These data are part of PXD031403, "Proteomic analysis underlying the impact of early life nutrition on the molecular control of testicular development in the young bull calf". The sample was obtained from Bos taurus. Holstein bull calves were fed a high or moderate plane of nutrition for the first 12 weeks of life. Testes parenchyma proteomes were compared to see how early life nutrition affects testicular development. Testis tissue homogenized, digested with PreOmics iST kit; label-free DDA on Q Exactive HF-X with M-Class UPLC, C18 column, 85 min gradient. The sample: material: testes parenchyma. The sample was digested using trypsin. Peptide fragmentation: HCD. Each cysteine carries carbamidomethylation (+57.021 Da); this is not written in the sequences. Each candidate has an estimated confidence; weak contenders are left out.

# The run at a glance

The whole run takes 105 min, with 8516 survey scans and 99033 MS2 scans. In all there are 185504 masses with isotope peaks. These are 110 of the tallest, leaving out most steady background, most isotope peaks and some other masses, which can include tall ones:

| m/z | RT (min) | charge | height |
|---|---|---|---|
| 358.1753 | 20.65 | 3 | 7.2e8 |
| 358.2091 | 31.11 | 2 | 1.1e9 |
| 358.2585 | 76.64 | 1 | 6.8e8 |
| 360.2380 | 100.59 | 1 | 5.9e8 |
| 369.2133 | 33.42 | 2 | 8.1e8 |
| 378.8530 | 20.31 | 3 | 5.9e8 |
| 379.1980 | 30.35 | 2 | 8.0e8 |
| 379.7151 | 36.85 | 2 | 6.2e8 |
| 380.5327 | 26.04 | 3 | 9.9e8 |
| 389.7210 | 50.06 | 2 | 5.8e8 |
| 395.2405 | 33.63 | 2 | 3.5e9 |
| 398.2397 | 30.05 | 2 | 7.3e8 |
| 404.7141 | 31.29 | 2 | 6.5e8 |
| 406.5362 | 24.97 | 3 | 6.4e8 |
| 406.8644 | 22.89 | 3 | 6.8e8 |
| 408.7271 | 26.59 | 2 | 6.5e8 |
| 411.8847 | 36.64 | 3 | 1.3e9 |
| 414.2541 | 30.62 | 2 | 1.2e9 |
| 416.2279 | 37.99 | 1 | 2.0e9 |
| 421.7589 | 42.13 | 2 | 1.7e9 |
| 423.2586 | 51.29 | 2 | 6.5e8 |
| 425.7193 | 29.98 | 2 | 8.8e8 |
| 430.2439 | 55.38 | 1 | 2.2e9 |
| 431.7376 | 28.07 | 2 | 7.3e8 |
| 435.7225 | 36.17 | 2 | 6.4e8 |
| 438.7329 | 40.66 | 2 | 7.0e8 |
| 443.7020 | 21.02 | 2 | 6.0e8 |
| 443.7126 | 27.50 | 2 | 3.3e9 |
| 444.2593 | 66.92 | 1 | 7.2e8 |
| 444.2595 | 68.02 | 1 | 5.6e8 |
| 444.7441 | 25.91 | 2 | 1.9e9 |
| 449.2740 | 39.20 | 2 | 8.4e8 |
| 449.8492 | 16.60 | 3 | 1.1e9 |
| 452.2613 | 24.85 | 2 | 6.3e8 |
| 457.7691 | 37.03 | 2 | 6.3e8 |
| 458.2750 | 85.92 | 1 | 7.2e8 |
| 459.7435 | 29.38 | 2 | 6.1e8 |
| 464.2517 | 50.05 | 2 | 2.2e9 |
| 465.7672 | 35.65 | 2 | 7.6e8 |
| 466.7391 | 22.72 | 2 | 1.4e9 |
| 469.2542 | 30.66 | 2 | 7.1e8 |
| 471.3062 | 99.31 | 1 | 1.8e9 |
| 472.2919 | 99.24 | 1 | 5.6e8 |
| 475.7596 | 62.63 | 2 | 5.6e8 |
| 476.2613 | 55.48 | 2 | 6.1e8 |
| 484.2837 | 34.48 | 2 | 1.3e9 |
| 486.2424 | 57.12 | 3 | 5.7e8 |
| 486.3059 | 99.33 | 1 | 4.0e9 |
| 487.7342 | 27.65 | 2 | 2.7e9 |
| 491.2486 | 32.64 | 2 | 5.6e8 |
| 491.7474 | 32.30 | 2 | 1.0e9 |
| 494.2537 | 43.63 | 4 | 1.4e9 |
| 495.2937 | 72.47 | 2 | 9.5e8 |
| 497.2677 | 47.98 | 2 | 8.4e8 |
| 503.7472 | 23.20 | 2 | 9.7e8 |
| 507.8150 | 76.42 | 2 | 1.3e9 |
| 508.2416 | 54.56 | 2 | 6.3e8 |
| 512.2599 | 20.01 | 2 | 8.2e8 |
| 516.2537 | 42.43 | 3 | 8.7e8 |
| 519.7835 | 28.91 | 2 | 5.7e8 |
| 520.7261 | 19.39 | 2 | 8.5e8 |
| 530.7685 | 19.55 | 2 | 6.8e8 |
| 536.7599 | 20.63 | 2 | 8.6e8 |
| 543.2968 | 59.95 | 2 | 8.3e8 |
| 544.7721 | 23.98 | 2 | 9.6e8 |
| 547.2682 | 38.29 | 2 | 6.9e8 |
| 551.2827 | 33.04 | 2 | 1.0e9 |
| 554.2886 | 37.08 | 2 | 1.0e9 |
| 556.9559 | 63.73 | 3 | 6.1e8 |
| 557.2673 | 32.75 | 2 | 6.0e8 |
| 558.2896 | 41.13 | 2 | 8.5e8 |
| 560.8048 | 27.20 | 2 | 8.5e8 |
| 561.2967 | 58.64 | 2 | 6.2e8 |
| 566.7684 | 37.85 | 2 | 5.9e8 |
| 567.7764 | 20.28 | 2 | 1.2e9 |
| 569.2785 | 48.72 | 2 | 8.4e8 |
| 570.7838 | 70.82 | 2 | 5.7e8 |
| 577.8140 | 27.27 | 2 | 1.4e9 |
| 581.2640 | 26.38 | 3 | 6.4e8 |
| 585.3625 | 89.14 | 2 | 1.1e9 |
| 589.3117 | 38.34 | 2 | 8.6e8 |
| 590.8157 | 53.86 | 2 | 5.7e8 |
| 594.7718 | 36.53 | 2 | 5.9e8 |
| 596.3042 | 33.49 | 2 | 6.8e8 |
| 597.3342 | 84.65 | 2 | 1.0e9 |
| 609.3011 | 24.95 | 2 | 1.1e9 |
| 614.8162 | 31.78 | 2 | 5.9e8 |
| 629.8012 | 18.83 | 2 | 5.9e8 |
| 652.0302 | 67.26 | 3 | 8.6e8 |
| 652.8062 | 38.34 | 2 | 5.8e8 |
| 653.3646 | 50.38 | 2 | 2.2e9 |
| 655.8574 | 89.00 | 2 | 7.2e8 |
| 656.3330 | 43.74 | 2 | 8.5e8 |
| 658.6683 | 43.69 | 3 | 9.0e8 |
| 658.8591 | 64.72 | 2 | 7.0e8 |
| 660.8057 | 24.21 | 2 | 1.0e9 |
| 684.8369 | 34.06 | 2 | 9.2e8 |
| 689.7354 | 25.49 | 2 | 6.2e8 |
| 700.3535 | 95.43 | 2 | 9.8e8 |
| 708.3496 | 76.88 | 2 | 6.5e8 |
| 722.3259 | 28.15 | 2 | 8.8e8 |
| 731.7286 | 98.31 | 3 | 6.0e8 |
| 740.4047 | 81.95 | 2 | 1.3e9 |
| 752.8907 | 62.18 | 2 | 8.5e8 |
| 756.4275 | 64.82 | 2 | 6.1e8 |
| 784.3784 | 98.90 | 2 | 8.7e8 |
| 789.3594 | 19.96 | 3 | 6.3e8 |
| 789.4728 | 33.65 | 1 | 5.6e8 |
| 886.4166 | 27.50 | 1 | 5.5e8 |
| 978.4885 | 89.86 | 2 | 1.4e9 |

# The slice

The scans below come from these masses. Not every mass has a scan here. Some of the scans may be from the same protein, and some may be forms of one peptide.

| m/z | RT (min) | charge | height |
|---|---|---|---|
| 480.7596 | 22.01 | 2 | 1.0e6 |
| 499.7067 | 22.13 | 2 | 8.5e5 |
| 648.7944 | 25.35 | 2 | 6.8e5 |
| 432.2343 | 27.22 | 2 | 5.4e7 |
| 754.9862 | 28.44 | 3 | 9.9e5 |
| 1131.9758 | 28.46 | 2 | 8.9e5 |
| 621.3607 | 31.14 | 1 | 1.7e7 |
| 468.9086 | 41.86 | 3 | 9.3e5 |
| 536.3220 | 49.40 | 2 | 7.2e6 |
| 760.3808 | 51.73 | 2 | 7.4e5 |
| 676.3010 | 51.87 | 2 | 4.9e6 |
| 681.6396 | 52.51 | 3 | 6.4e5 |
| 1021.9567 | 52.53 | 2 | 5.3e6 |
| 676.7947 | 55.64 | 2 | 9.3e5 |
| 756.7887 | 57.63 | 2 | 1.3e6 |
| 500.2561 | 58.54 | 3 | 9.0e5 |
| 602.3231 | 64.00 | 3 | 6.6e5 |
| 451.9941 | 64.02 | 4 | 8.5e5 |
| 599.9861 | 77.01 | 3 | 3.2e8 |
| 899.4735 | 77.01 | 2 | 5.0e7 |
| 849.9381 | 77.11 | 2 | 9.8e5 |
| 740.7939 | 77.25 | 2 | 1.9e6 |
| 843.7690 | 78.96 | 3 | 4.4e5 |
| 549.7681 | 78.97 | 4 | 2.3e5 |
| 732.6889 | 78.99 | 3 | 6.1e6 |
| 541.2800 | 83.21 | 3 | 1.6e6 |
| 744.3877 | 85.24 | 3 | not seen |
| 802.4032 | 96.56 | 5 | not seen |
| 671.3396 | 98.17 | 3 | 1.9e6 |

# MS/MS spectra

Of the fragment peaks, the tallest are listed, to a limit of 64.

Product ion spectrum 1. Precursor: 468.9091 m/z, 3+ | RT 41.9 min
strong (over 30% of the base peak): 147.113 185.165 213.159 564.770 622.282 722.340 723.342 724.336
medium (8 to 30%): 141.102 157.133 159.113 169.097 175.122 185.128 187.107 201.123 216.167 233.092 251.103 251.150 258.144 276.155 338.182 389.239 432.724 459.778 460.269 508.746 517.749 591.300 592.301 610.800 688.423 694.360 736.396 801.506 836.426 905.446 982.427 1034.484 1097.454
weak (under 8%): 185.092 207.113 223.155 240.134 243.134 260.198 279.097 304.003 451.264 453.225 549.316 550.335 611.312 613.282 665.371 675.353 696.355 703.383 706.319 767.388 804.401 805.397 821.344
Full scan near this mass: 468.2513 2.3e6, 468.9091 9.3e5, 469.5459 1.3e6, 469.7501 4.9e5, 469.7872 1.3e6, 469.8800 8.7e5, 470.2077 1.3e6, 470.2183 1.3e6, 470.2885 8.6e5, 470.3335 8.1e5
Peptide candidates:
1. ALSVETESHIYR	0.90
Source protein: Transmembrane reductase CYB561D2 (CYB561D2, Q5E965)
Assigned peaks:
| m/z | ion |
|---|---|
| 175.122 | y1 |
| 338.182 | y2 |
| 451.264 | y3 |
| 675.353 | y5 |
| 804.401 | y6 |
| 905.446 | y7 |
| 453.225 | y7^2 |
| 1034.484 | y8 |
| 517.749 | y8^2 |
| 610.800 | y10^2 |
| 185.128 | b2 |
| 508.746 | y8-H2O^2 |
| 157.133 | a2 |
Likely co-fragmented peptide: HLSVILEK [z=2] - y1 147.113, b2 251.150, y2 276.155, y3 389.239, b5 550.335, y6 688.423, y7 801.506

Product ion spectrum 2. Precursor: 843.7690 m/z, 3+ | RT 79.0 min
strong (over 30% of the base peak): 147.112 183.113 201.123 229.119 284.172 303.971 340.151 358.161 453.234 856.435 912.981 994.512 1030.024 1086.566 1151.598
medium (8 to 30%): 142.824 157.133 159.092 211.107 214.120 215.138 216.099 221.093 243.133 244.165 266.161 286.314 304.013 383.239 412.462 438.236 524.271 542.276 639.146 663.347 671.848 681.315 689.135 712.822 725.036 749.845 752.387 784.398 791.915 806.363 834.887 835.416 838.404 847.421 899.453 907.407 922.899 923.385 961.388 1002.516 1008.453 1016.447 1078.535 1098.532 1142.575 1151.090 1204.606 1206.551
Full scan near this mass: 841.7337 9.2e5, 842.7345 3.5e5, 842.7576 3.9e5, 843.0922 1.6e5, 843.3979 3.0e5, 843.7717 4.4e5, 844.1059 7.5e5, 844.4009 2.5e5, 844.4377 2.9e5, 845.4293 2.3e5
Peptide candidates:
1. EVELAYLEQLHGQHEAWLVHK	0.99
Source protein: Deoxyguanosine kinase (DGUOK, A0AAA9SB42)
Assigned peaks:
| m/z | ion |
|---|---|
| 147.112 | y1 |
| 284.172 | y2 |
| 383.239 | y3 |
| 1204.606 | y10 |
| 791.915 | y13^2 |
| 856.435 | y14^2 |
| 912.981 | y15^2 |
| 994.512 | y16^2 |
| 1030.024 | y17^2 |
| 1086.566 | y18^2 |
| 1151.090 | y19^2 |
| 229.119 | b2 |
| 358.161 | b3 |
| 542.276 | b5 |
| 663.347 | b11^2 |
| 266.161 | y2-H2O |
| 1002.516 | y8-NH3 |
| 847.421 | y14-H2O^2 |
| 1142.575 | y19-NH3^2 |
| 211.107 | b2-H2O |
| 340.151 | b3-H2O |
| 453.234 | b4-H2O |
| 524.271 | b5-H2O |
| 201.123 | a2 |
| 215.138 | int EL-CO |
| 243.133 | int EL |
| 159.092 | W immonium |

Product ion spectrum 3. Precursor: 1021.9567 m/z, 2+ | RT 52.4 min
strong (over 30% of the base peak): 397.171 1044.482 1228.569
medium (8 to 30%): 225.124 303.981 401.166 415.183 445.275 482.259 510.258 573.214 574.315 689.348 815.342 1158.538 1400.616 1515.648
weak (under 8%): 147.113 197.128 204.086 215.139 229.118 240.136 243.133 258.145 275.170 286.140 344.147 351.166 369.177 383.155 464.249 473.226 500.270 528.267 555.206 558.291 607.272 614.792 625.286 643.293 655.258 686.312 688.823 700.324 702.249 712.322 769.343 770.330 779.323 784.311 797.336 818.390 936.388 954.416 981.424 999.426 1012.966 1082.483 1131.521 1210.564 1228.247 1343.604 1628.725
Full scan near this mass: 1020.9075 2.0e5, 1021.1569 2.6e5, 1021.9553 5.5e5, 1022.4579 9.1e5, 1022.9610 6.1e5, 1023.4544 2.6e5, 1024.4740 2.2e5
Peptide candidates:
1. ELGDLDGDPSPEEDEGIQK	0.99
Source protein: Protein canopy homolog 3 (CNPY3, Q0P5N1)
Assigned peaks:
| m/z | ion |
|---|---|
| 147.113 | y1 |
| 275.170 | y2 |
| 445.275 | y4 |
| 574.315 | y5 |
| 689.348 | y6 |
| 818.390 | y7 |
| 1044.482 | y9 |
| 1131.521 | y10 |
| 1228.569 | y11 |
| 614.792 | y11^2 |
| 1343.604 | y12 |
| 1400.616 | y13 |
| 1515.648 | y14 |
| 1628.725 | y15 |
| 243.133 | b2 |
| 415.183 | b4 |
| 528.267 | b5 |
| 643.293 | b6 |
| 700.324 | b7 |
| 815.342 | b8 |
| 999.426 | b10 |
| 258.145 | y2-NH3 |
| 1210.564 | y11-H2O |
| 225.124 | b2-H2O |
| 397.171 | b4-H2O |
| 510.258 | b5-H2O |
| 625.286 | b6-H2O |
| 797.336 | b8-H2O |
| 981.424 | b10-H2O |
| 215.139 | a2 |
| 500.270 | a5 |
| 229.118 | int DL |
| 286.140 | int LGD |
| 344.147 | int DLD |
| 401.166 | int GDLD |
| 655.258 | int PSPEED |

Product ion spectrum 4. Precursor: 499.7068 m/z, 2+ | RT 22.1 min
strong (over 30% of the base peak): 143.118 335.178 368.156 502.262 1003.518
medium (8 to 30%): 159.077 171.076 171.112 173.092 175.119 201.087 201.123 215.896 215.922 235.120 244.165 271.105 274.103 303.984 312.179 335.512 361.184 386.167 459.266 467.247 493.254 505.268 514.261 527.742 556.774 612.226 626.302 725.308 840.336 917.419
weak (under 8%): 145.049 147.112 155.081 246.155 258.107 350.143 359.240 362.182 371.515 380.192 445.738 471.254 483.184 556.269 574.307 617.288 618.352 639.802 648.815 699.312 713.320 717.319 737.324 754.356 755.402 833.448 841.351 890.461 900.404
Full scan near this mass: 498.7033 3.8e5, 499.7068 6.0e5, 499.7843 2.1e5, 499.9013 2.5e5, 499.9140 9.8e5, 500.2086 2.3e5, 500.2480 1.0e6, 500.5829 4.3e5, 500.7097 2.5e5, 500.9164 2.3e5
Peptide candidates:
1. SADLEDPHD	0.99
Source protein: Intraflagellar transport-associated protein (IFTAP, Q3ZBP0)
Assigned peaks:
| m/z | ion |
|---|---|
| 271.105 | y2 |
| 368.156 | y3 |
| 483.184 | y4 |
| 612.226 | y5 |
| 725.308 | y6 |
| 840.336 | y7 |
| 159.077 | b2 |
| 274.103 | b3 |
| 350.143 | y3-H2O |

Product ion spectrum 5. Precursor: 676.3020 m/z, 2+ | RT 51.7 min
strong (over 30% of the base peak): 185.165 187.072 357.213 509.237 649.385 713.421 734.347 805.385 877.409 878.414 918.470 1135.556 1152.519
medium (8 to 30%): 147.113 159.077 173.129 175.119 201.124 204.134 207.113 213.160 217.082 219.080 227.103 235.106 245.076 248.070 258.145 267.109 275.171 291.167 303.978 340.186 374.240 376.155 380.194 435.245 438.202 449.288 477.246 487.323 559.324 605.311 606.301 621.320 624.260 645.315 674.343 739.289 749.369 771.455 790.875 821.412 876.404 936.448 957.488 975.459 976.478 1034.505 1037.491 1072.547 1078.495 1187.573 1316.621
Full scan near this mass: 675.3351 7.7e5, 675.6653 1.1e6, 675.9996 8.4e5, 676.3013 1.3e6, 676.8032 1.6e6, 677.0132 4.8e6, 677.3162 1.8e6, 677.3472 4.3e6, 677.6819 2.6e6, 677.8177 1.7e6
Peptide candidates:
1. DASCLAEQWSGK	0.99
Source protein: Protein canopy homolog 3 (CNPY3, Q0P5N1)
Assigned peaks:
| m/z | ion |
|---|---|
| 147.113 | y1 |
| 204.134 | y2 |
| 291.167 | y3 |
| 477.246 | y4 |
| 605.311 | y5 |
| 734.347 | y6 |
| 805.385 | y7 |
| 918.470 | y8 |
| 1078.495 | y9 |
| 187.072 | b2 |
| 159.077 | a2 |
Likely co-fragmented peptide: VLVHPPQDGEDEPELVQK [z=3] - b2 213.160, y2 275.171, y3 374.240, b4 449.288, y4 487.323, y6 713.421, b7 771.455, y8 957.488, b10 1072.547, b11 1187.573, b12 1316.621

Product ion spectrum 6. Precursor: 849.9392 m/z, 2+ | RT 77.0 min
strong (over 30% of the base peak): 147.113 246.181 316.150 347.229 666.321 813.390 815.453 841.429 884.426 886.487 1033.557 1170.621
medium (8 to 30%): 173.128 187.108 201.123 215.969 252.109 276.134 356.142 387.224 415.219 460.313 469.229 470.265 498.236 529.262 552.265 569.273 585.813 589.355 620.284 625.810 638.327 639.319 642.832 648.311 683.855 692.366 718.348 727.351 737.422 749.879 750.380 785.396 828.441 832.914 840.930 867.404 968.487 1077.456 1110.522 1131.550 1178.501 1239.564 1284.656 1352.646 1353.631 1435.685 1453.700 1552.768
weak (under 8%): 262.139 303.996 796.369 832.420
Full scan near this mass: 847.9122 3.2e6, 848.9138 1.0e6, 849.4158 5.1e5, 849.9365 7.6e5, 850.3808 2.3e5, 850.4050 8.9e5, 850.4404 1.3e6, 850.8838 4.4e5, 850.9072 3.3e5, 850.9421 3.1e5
Peptide candidates:
1. SLDVNHFAPEELTVK	0.99
Source protein: Heat shock protein beta-1 (HSPB1, Q3T149)
Assigned peaks:
| m/z | ion |
|---|---|
| 147.113 | y1 |
| 246.181 | y2 |
| 347.229 | y3 |
| 460.313 | y4 |
| 589.355 | y5 |
| 815.453 | y7 |
| 886.487 | y8 |
| 1033.557 | y9 |
| 1170.621 | y10 |
| 585.813 | y10^2 |
| 1284.656 | y11 |
| 642.832 | y11^2 |
| 692.366 | y12^2 |
| 749.879 | y13^2 |
| 201.123 | b2 |
| 316.150 | b3 |
| 415.219 | b4 |
| 529.262 | b5 |
| 666.321 | b6 |
| 813.390 | b7 |
| 884.426 | b8 |
| 1110.522 | b10 |
| 1239.564 | b11 |
| 620.284 | b11^2 |
| 1352.646 | b12 |
| 1453.700 | b13 |
| 727.351 | b13^2 |
| 1552.768 | b14 |
| 683.855 | y12-NH3^2 |
| 648.311 | b6-H2O |
| 796.369 | b7-NH3 |
| 867.404 | b8-NH3 |
| 1435.685 | b13-H2O |
| 718.348 | b13-H2O^2 |
| 173.128 | a2 |
| 387.224 | a4 |
| 638.327 | a6 |
| 785.396 | a7 |
| 840.930 | precursor-H2O^2 |
| 841.429 | precursor-NH3^2 |
| 252.109 | int NH |
| 469.229 | int PEEL |
| 750.380 | y13^2 isotope |

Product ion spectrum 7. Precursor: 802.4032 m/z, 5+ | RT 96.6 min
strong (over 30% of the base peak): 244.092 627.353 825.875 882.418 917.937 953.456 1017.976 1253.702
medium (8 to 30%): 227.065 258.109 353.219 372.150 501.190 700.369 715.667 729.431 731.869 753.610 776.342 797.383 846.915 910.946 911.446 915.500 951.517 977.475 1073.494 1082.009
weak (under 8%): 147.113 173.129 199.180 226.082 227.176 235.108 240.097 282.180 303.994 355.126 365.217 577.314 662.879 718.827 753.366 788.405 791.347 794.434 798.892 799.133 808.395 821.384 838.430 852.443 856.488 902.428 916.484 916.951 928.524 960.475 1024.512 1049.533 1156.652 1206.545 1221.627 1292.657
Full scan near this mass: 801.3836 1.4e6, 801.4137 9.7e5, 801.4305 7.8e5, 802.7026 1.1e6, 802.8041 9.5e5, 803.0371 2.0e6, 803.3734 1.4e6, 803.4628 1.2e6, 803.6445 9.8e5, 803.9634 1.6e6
Peptide candidates:
1. VHEEEIRELQAQLQEQQVQVEMDM[Oxidation]SKPDLTAALR	0.50
2. VHEEEIRELQAQLQEQQVQVEM[Oxidation]DMSKPDLTAALR	0.40
Positional isomers that this scan does not fully resolve.
Source protein: Desmin (DES, O62654)
Assigned peaks (top candidate):
| m/z | ion |
|---|---|
| 856.488 | y8 |
| 797.383 | y14^2 |
| 846.915 | y15^2 |
| 910.946 | y16^2 |
| 960.475 | y17^2 |
| 1024.512 | y18^2 |
| 731.869 | b12^2 |
| 788.405 | b13^2 |
| 852.443 | b14^2 |
| 916.951 | b15^2 |
| 902.428 | y16-NH3^2 |
| 911.446 | y16^2 isotope |

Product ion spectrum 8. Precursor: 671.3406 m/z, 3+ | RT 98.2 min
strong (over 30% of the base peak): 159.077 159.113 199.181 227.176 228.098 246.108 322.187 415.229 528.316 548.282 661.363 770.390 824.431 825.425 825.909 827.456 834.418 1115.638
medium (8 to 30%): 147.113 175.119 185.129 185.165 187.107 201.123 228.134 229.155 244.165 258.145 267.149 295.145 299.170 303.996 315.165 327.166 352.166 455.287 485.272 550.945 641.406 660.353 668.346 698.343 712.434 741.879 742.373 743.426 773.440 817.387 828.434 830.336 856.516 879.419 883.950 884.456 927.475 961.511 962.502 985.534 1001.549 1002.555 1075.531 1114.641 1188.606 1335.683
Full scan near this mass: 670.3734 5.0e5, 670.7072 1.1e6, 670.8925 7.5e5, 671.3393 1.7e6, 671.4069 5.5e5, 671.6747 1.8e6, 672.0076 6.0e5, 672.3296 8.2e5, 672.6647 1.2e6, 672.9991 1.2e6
Peptide candidates:
1. SASVQGFFLNHYLPEFR	0.99
Source protein: Prostaglandin reductase-3 (PTGR3, Q24K16)
Assigned peaks:
| m/z | ion |
|---|---|
| 175.119 | y1 |
| 322.187 | y2 |
| 548.282 | y4 |
| 661.363 | y5 |
| 824.431 | y6 |
| 1075.531 | y8 |
| 1188.606 | y9 |
| 1335.683 | y10 |
| 668.346 | y10^2 |
| 741.879 | y11^2 |
| 770.390 | y12^2 |
| 834.418 | y13^2 |
| 883.950 | y14^2 |
| 927.475 | y15^2 |
| 159.077 | b2 |
| 246.108 | b3 |
| 825.909 | y13-NH3^2 |
| 228.098 | b3-H2O |
| 327.166 | b4-H2O |
| 159.113 | int SV-CO |
| 187.107 | int SV |
| 228.134 | int VQ |
| 258.145 | int ASV |
| 267.149 | int FF-CO |
| 295.145 | int FF |
| 315.165 | int SVQ |
| 352.166 | int GFF |
| 884.456 | y14^2 isotope |
Likely co-fragmented peptide: IILDLISESPIK [z=2] - y1 147.113, b2 227.176, b4 455.287, y6 660.353, y7 773.440, y9 1001.549, y10 1114.641

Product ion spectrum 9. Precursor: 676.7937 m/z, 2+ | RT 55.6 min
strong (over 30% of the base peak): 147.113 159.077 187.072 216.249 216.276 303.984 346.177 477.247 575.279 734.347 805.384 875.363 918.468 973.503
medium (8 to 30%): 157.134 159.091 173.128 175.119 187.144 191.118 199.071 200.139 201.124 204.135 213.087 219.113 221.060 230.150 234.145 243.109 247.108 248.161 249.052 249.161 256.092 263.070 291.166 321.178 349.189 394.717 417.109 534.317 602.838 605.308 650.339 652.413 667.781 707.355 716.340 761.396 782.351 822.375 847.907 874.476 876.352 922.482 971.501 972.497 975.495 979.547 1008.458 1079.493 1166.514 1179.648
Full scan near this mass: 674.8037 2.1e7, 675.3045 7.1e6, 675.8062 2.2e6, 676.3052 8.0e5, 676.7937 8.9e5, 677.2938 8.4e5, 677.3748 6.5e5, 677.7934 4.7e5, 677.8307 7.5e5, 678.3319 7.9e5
Peptide candidates: unassigned

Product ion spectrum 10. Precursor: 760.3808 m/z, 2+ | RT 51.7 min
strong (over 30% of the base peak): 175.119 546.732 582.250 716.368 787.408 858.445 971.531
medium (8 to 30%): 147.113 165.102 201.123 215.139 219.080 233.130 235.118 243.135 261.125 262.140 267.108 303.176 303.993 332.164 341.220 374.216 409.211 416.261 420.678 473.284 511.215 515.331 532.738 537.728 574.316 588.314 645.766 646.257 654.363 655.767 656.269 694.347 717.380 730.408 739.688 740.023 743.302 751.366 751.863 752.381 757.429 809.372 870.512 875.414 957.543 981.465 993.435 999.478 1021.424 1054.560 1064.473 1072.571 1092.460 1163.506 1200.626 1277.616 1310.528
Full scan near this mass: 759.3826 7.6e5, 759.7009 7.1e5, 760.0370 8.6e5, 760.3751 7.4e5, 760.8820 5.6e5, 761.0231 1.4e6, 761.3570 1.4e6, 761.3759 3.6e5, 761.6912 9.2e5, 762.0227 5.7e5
Peptide candidates:
1. ATM[Oxidation]QDSLNQVLQR	0.99
Source protein: Biogenesis of lysosome-related organelles complex 1 subunit 5 (BLOC1S5, A0ABI0NYS5)
Assigned peaks:
| m/z | ion |
|---|---|
| 175.119 | y1 |
| 303.176 | y2 |
| 416.261 | y3 |
| 515.331 | y4 |
| 757.429 | y6 |
| 870.512 | y7 |
| 957.543 | y8 |
| 1072.571 | y9 |
| 1200.626 | y10 |
| 1054.560 | y9-H2O |
| 751.366 | precursor-H2O^2 |
| 751.863 | precursor-NH3^2 |
Likely co-fragmented peptide: ADRDESSPYAAM[Oxidation]LAAQDVAQR [z=3] - y3 374.216, y4 473.284, y6 716.368, y7 787.408, y8 858.445, b9 1021.424, b10 1092.460, b12 1310.528

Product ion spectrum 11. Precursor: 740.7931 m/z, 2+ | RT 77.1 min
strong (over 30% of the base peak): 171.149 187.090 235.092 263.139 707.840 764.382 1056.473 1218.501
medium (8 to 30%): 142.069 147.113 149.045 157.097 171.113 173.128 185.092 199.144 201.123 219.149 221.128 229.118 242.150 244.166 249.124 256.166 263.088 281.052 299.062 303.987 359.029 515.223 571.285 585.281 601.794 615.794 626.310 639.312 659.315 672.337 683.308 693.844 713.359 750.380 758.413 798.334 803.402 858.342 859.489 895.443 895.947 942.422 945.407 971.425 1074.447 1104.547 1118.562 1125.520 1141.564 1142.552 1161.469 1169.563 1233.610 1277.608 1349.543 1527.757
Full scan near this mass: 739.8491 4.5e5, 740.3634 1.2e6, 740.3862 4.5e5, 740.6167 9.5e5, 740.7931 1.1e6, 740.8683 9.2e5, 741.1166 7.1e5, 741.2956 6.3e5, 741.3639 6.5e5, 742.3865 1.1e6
Peptide candidates:
1. MMGSEFDFEEMK	0.99
Source protein: Rab GDP dissociation inhibitor beta (GDI2, P50397)
Assigned peaks:
| m/z | ion |
|---|---|
| 147.113 | y1 |
| 683.308 | y5 |
| 798.334 | y6 |
| 945.407 | y7 |
| 1074.447 | y8 |
| 1161.469 | y9 |
| 1218.501 | y10 |
| 1349.543 | y11 |
| 263.088 | b2 |
| 235.092 | a2 |

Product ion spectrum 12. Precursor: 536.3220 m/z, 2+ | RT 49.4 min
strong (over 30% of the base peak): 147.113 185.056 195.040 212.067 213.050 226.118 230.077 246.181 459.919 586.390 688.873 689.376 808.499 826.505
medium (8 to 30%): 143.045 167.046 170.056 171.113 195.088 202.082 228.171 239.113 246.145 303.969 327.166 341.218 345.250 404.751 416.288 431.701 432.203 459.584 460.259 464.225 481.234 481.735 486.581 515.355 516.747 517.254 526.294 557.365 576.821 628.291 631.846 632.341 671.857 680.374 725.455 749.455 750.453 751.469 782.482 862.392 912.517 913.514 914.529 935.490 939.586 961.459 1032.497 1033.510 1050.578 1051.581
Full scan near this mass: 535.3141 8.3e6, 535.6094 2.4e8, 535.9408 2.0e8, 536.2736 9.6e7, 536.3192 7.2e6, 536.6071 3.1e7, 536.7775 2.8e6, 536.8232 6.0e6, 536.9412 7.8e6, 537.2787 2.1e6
Peptide candidates: no confident match
Some peaks fit a peptide that may have been co-isolated: DNPQTHYYAVAVVK [z=3] - y1 147.113, b2 230.077, y2 246.181, y3 345.250, y4 416.288, y5 515.355, y6 586.390, y7 749.455, y8 912.517

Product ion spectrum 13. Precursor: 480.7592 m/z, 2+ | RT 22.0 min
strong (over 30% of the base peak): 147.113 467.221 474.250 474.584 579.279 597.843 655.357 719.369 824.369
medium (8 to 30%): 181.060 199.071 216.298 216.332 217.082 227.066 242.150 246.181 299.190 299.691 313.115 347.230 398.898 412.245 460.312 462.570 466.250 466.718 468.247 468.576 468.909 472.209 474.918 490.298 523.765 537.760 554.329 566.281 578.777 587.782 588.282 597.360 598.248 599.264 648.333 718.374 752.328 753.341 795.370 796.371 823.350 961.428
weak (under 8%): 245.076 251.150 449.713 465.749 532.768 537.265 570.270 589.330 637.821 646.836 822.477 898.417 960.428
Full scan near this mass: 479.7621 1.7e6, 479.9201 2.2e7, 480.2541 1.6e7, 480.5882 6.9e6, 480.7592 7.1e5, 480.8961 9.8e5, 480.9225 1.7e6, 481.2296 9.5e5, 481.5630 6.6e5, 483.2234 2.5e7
Peptide candidates:
1. LQAATDSVR	0.90
Source protein: Biogenesis of lysosome-related organelles complex 1 subunit 5 (BLOC1S5, A0ABI0NYS5)
Assigned peaks:
| m/z | ion |
|---|---|
| 648.333 | y6 |
| 719.369 | y7 |
| 242.150 | b2 |
| 468.247 | b5-NH3 |

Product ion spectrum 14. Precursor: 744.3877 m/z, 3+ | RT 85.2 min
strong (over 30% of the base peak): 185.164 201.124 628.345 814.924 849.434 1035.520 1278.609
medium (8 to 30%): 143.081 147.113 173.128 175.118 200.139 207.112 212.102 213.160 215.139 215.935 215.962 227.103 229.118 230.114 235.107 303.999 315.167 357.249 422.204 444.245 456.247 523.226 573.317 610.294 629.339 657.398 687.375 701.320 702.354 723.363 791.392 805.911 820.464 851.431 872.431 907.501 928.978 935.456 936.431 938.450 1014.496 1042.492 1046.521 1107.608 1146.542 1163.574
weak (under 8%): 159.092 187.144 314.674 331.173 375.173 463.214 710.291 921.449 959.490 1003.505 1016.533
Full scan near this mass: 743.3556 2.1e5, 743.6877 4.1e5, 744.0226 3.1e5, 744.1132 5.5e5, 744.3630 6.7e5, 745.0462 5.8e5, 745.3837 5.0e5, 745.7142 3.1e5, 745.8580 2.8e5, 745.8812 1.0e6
Peptide candidates: no peptide assigned

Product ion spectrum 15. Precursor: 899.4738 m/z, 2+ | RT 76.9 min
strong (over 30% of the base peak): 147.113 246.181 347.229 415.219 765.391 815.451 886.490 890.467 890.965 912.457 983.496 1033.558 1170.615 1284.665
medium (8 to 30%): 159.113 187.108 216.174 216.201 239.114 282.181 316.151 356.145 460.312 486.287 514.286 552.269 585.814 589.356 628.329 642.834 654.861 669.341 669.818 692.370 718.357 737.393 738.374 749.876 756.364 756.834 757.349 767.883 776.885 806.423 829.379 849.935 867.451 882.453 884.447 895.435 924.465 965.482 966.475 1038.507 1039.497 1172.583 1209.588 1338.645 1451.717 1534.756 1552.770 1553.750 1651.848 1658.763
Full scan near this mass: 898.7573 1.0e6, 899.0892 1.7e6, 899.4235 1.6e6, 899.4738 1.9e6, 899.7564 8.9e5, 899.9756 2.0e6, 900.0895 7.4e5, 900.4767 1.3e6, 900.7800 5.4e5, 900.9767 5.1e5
Compared with scan 6, this peptide measures about 99.07 Da heavier. Recurring here: scan 6's y8, y9, y10, y10^2, y11, y11^2, y12^2 and y13^2. Shifted by that mass: that scan's b3 to 415.219 (b4 here), b4 to 514.286 (b5 here), b5 to 628.329 (b6 here), b6 to 765.391 (b7 here), b7 to 912.457 (b8 here).
Peptide candidates:
1. VSLDVNHFAPEELTVK	0.99
Source protein: Heat shock protein beta-1 (HSPB1, Q3T149)
Assigned peaks:
| m/z | ion |
|---|---|
| 147.113 | y1 |
| 246.181 | y2 |
| 347.229 | y3 |
| 460.312 | y4 |
| 589.356 | y5 |
| 815.451 | y7 |
| 886.490 | y8 |
| 1033.558 | y9 |
| 1170.615 | y10 |
| 585.814 | y10^2 |
| 1284.665 | y11 |
| 642.834 | y11^2 |
| 692.370 | y12^2 |
| 749.876 | y13^2 |
| 806.423 | y14^2 |
| 849.935 | y15^2 |
| 187.108 | b2 |
| 415.219 | b4 |
| 514.286 | b5 |
| 628.329 | b6 |
| 765.391 | b7 |
| 912.457 | b8 |
| 983.496 | b9 |
| 1209.588 | b11 |
| 1338.645 | b12 |
| 669.818 | b12^2 |
| 1451.717 | b13 |
| 1552.770 | b14 |
| 776.885 | b14^2 |
| 1651.848 | b15 |
| 282.181 | b3-H2O |
| 895.435 | b8-NH3 |
| 965.482 | b9-H2O |
| 966.475 | b9-NH3 |
| 1534.756 | b14-H2O |
| 767.883 | b14-H2O^2 |
| 159.113 | a2 |
| 737.393 | a7 |
| 890.467 | precursor-H2O^2 |
| 890.965 | precursor-NH3^2 |
| 316.151 | int SLD |
| 356.145 | int PEE |
| 669.341 | int PEELTV |

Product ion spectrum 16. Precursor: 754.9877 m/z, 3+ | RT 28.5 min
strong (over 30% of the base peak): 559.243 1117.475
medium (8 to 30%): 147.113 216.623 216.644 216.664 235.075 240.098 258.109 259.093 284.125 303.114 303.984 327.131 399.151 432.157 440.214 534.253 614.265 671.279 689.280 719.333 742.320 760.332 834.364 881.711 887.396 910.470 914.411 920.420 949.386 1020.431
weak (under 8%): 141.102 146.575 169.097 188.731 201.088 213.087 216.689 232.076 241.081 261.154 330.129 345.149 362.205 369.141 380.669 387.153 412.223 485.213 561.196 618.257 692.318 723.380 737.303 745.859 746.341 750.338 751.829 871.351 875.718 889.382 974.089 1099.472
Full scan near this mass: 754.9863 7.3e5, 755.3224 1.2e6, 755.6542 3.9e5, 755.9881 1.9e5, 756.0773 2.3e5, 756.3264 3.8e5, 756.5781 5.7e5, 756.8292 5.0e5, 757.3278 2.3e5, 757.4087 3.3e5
Peptide candidates:
1. EQSICAAEEQPADDGQGDTNK	0.99
Source protein: Translocation protein SEC63 homolog (SEC63, A0AAA9TG38)
Assigned peaks:
| m/z | ion |
|---|---|
| 147.113 | y1 |
| 261.154 | y2 |
| 362.205 | y3 |
| 534.253 | y5 |
| 719.333 | y7 |
| 834.364 | y8 |
| 949.386 | y9 |
| 1020.431 | y10 |
| 1117.475 | y11 |
| 559.243 | y11^2 |
| 258.109 | b2 |
| 618.257 | b5 |
| 760.332 | b7 |
| 889.382 | b8 |
| 1099.472 | y11-H2O |
| 614.265 | y12-H2O^2 |
| 240.098 | b2-H2O |
| 241.081 | b2-NH3 |
| 327.131 | b3-H2O |
| 440.214 | b4-H2O |
| 671.279 | b6-H2O |
| 742.320 | b7-H2O |
| 141.102 | int PA-CO |
| 169.097 | int PA |
| 201.088 | int AE |
| 232.076 | int CA |
| 259.093 | int EE |
| 284.125 | int PAD |
| 303.114 | int CAA |
| 330.129 | int AEE |
| 369.141 | int EEQ-H2O |
| 387.153 | int EEQ |
| 399.151 | int PADD |
| 432.157 | int CAAE |

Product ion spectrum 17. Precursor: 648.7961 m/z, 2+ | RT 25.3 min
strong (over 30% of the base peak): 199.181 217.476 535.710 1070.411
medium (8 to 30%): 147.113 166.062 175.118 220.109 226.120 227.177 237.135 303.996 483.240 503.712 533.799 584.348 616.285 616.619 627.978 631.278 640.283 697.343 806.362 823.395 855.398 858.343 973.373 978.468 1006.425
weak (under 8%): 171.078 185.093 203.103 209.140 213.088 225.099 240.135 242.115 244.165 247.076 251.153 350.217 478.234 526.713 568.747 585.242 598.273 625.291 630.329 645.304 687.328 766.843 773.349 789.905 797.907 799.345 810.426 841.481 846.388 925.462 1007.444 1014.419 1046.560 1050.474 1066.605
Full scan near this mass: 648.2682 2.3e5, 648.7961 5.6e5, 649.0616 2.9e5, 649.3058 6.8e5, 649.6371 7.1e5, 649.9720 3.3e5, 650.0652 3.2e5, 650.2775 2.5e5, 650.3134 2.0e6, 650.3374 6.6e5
Peptide candidates:
1. IIPDCSM[Oxidation]ESTK	0.90
Source protein: Upstream stimulatory factor 1 (USF1, Q6XBT4)
Assigned peaks:
| m/z | ion |
|---|---|
| 147.113 | y1 |
| 858.343 | y7 |
| 973.373 | y8 |
| 1070.411 | y9 |
| 535.710 | y9^2 |
| 227.177 | b2 |
| 1006.425 | y9-CH4SO |
| 503.712 | y9-CH4SO^2 |
| 526.713 | y9-H2O^2 |
| 199.181 | a2 |
| 640.283 | precursor-NH3^2 |

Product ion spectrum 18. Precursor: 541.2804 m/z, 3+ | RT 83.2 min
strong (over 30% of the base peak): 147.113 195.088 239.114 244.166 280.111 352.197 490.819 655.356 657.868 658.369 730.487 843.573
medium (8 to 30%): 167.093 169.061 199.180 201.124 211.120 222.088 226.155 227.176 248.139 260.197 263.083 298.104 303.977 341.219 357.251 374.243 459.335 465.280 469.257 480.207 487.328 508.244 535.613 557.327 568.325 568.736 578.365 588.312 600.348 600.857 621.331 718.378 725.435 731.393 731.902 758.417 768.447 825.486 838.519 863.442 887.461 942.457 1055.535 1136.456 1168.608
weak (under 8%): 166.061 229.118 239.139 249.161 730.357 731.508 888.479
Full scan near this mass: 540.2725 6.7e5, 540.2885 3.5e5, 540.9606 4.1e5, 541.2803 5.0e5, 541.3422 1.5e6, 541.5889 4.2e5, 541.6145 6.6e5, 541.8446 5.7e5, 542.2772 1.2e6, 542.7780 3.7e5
Peptide candidates:
1. CFDDLRAEELLLK	0.99
Source protein: Caspase-6 (CASP6, Q3T0P5)
Assigned peaks:
| m/z | ion |
|---|---|
| 147.113 | y1 |
| 260.197 | y2 |
| 600.348 | y10^2 |
| 657.868 | y11^2 |
| 731.393 | y12^2 |
| 1136.456 | b9 |
| 568.736 | b9^2 |
| 280.111 | a2 |
| 535.613 | precursor-NH3^3 |
| 658.369 | y11^2 isotope |
Likely co-fragmented peptide: THILLFLPK [z=2] - b2 239.114, y2 244.166, b3 352.197, y3 357.251, b4 465.280, b5 578.365, b6 725.435, y6 730.487, b7 838.519, y7 843.573

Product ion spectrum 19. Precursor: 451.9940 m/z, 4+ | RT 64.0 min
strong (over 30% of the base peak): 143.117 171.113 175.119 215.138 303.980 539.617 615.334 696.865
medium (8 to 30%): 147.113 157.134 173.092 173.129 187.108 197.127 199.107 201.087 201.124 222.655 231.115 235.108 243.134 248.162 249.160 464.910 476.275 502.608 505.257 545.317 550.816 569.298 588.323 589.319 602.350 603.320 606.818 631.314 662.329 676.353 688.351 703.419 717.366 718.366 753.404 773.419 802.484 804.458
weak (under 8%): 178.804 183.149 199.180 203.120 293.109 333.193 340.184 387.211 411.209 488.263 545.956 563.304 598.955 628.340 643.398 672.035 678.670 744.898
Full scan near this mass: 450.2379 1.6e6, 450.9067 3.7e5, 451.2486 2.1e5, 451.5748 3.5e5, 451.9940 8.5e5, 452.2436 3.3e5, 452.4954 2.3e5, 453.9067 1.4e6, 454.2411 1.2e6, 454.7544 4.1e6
Peptide candidates:
1. VAEIYEEELRELRR	0.99
Source protein: Desmin (DES, O62654)
Assigned peaks:
| m/z | ion |
|---|---|
| 175.119 | y1 |
| 222.655 | y3^2 |
| 550.816 | y8^2 |
| 615.334 | y9^2 |
| 696.865 | y10^2 |
| 464.910 | y10^3 |
| 753.404 | y11^2 |
| 502.608 | y11^3 |
| 569.298 | y13^3 |
| 171.113 | b2 |
| 606.818 | y9-NH3^2 |
| 688.351 | y10-NH3^2 |
| 744.898 | y11-NH3^2 |
| 143.117 | a2 |
| 173.092 | int AE-CO |
| 201.087 | int AE |
| 215.138 | int EI-CO |
| 243.134 | int EI |

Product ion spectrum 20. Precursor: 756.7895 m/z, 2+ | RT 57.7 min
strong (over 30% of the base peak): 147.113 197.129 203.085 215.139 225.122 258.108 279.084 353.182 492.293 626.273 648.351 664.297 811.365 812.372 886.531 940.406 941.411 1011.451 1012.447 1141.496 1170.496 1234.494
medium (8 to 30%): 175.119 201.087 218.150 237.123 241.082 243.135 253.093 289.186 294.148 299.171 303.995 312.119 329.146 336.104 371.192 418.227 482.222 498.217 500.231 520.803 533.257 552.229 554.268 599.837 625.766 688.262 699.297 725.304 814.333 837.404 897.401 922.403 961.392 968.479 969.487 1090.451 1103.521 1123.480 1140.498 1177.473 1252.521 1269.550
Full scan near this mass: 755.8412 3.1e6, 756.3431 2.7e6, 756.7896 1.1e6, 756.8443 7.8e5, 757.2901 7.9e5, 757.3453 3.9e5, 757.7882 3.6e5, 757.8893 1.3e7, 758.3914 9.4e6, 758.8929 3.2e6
Peptide candidates:
1. MM[Oxidation]GSEFDFEEM[Oxidation]K	0.45
2. M[Oxidation]MGSEFDFEEM[Oxidation]K	0.40
Positional isomers that this scan does not fully resolve.
Source protein: Rab GDP dissociation inhibitor beta (GDI2, P50397)
Assigned peaks (top candidate):
| m/z | ion |
|---|---|
| 147.113 | y1 |
| 294.148 | y2 |
| 552.229 | y4 |
| 699.297 | y5 |
| 814.333 | y6 |
| 961.392 | y7 |
| 1090.451 | y8 |
| 1177.473 | y9 |
| 1234.494 | y10 |
| 279.084 | b2 |
| 336.104 | b3 |
| 897.401 | y7-CH4SO |
| 1170.496 | y10-CH4SO |
Likely co-fragmented peptide: EIQEAEFMDEAAK [z=2] - y2 218.150, b2 243.135, y3 289.186, b3 371.192, y4 418.227, y5 533.257, y6 664.297, y7 811.365, y8 940.406, y9 1011.451

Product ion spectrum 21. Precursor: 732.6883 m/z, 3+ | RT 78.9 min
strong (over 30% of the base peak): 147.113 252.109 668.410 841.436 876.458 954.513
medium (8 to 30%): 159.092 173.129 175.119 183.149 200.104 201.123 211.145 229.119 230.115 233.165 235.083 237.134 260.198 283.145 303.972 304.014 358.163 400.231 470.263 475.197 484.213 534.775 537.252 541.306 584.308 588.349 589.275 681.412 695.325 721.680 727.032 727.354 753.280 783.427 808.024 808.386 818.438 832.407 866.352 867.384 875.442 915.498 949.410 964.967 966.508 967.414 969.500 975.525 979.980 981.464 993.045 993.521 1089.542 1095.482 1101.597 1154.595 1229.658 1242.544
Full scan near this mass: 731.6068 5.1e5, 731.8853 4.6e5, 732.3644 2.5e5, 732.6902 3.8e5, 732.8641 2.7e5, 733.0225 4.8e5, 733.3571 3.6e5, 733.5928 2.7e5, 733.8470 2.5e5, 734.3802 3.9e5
Peptide candidates:
1. NHQEEDLTQFLCANHVLK	0.99
Source protein: Protein canopy homolog 3 (CNPY3, Q0P5N1)
Assigned peaks:
| m/z | ion |
|---|---|
| 147.113 | y1 |
| 260.198 | y2 |
| 681.412 | y6 |
| 841.436 | y7 |
| 954.513 | y8 |
| 1101.597 | y9 |
| 1229.658 | y10 |
| 252.109 | b2 |
| 753.280 | b6 |
| 866.352 | b7 |
| 967.414 | b8 |
| 484.213 | b8^2 |
| 1095.482 | b9 |
| 1242.544 | b10 |
| 235.083 | b2-NH3 |
| 949.410 | b8-H2O |
| 475.197 | b8-H2O^2 |
| 358.163 | int EDL |

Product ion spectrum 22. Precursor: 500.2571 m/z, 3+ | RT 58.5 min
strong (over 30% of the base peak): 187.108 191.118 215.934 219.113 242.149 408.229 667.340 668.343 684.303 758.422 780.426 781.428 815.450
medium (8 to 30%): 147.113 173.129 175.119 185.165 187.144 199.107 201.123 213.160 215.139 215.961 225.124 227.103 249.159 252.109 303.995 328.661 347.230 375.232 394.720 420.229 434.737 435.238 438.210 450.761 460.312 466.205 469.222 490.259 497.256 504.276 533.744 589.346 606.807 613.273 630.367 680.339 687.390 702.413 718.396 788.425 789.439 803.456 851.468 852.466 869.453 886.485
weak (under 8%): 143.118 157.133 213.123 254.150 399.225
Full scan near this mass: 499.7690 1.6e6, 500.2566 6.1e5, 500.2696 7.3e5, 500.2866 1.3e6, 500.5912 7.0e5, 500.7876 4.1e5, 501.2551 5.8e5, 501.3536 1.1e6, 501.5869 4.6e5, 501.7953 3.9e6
Compared with scan 6, the neutral mass is about 200.11 Da lighter. The peaks in common include scan 6's y1, y3, y4, y5, y7 and y8. Shifted by that mass: that scan's b6 to 466.205 (b4 here), b7 to 613.273 (b5 here), b8 to 684.303 (b6 here).
Peptide candidates:
1. DVNHFAPEELTVK	0.99
Source protein: Heat shock protein beta-1 (HSPB1, Q3T149)
Assigned peaks:
| m/z | ion |
|---|---|
| 147.113 | y1 |
| 347.230 | y3 |
| 460.312 | y4 |
| 589.346 | y5 |
| 718.396 | y6 |
| 815.450 | y7 |
| 408.229 | y7^2 |
| 886.485 | y8 |
| 466.205 | b4 |
| 613.273 | b5 |
| 684.303 | b6 |
| 399.225 | y7-H2O^2 |
| 869.453 | y8-NH3 |
| 434.737 | y8-H2O^2 |
| 435.238 | y8-NH3^2 |
| 187.108 | a2 |
| 438.210 | a4 |

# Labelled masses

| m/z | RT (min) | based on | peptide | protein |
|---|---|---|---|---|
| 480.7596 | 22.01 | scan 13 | LQAATDSVR | BLOC1S5 |
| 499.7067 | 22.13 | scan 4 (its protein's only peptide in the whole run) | SADLEDPHD | IFTAP (rests on one peptide) |
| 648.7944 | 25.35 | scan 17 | IIPDCSM[Oxidation]ESTK | USF1 |
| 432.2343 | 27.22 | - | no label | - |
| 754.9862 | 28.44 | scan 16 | EQSICAAEEQPADDGQGDTNK | SEC63 |
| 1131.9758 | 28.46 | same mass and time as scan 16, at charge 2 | EQSICAAEEQPADDGQGDTNK | SEC63 |
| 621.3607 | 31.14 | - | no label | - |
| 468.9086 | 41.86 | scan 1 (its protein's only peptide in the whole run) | ALSVETESHIYR | CYB561D2 (rests on one peptide) |
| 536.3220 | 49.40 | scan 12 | no label | - |
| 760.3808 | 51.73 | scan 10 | ATM[Oxidation]QDSLNQVLQR | BLOC1S5 |
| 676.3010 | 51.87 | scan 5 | DASCLAEQWSGK | CNPY3 |
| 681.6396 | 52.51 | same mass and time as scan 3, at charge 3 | ELGDLDGDPSPEEDEGIQK | CNPY3 |
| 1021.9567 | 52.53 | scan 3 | ELGDLDGDPSPEEDEGIQK | CNPY3 |
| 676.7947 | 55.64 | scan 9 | no label | - |
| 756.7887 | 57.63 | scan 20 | MM[Oxidation]GSEFDFEEM[Oxidation]K (site uncertain) | GDI2 |
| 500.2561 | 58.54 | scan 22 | DVNHFAPEELTVK | HSPB1 |
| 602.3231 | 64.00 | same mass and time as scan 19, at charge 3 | VAEIYEEELRELRR | DES |
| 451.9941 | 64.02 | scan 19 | VAEIYEEELRELRR | DES |
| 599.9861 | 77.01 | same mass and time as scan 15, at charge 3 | VSLDVNHFAPEELTVK | HSPB1 |
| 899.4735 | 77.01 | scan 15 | VSLDVNHFAPEELTVK | HSPB1 |
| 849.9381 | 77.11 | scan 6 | SLDVNHFAPEELTVK | HSPB1 |
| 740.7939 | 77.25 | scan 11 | MMGSEFDFEEMK | GDI2 |
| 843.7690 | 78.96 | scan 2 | EVELAYLEQLHGQHEAWLVHK | DGUOK |
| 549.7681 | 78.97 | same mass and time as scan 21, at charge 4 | NHQEEDLTQFLCANHVLK | CNPY3 |
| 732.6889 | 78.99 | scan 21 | NHQEEDLTQFLCANHVLK | CNPY3 |
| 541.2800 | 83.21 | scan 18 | CFDDLRAEELLLK | CASP6 |
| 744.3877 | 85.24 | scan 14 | no label | - |
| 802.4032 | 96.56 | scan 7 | VHEEEIRELQAQLQEQQVQVEMDM[Oxidation]SKPDLTAALR (site uncertain) | DES |
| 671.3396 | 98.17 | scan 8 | SASVQGFFLNHYLPEFR | PTGR3 |

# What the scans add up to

- Scans 3, 5 and 21: 3 peptides of Protein canopy homolog 3 (CNPY3, Q0P5N1). These scans cover residues 189-206, 209-220 and 252-270 of its 282 residues.
- Scans 6, 15 and 22: 3 peptides of Heat shock protein beta-1 (HSPB1, Q3T149). These scans cover residues 93-108 of its 201 residues.
- Scans 7 and 19: 2 peptides of Desmin (DES, O62654). These scans cover residues 151-164 and 242-275 of its 470 residues.
- Scans 10 and 13: 2 peptides of Biogenesis of lysosome-related organelles complex 1 subunit 5 (BLOC1S5, A0ABI0NYS5). These scans cover residues 99-120 of its 190 residues.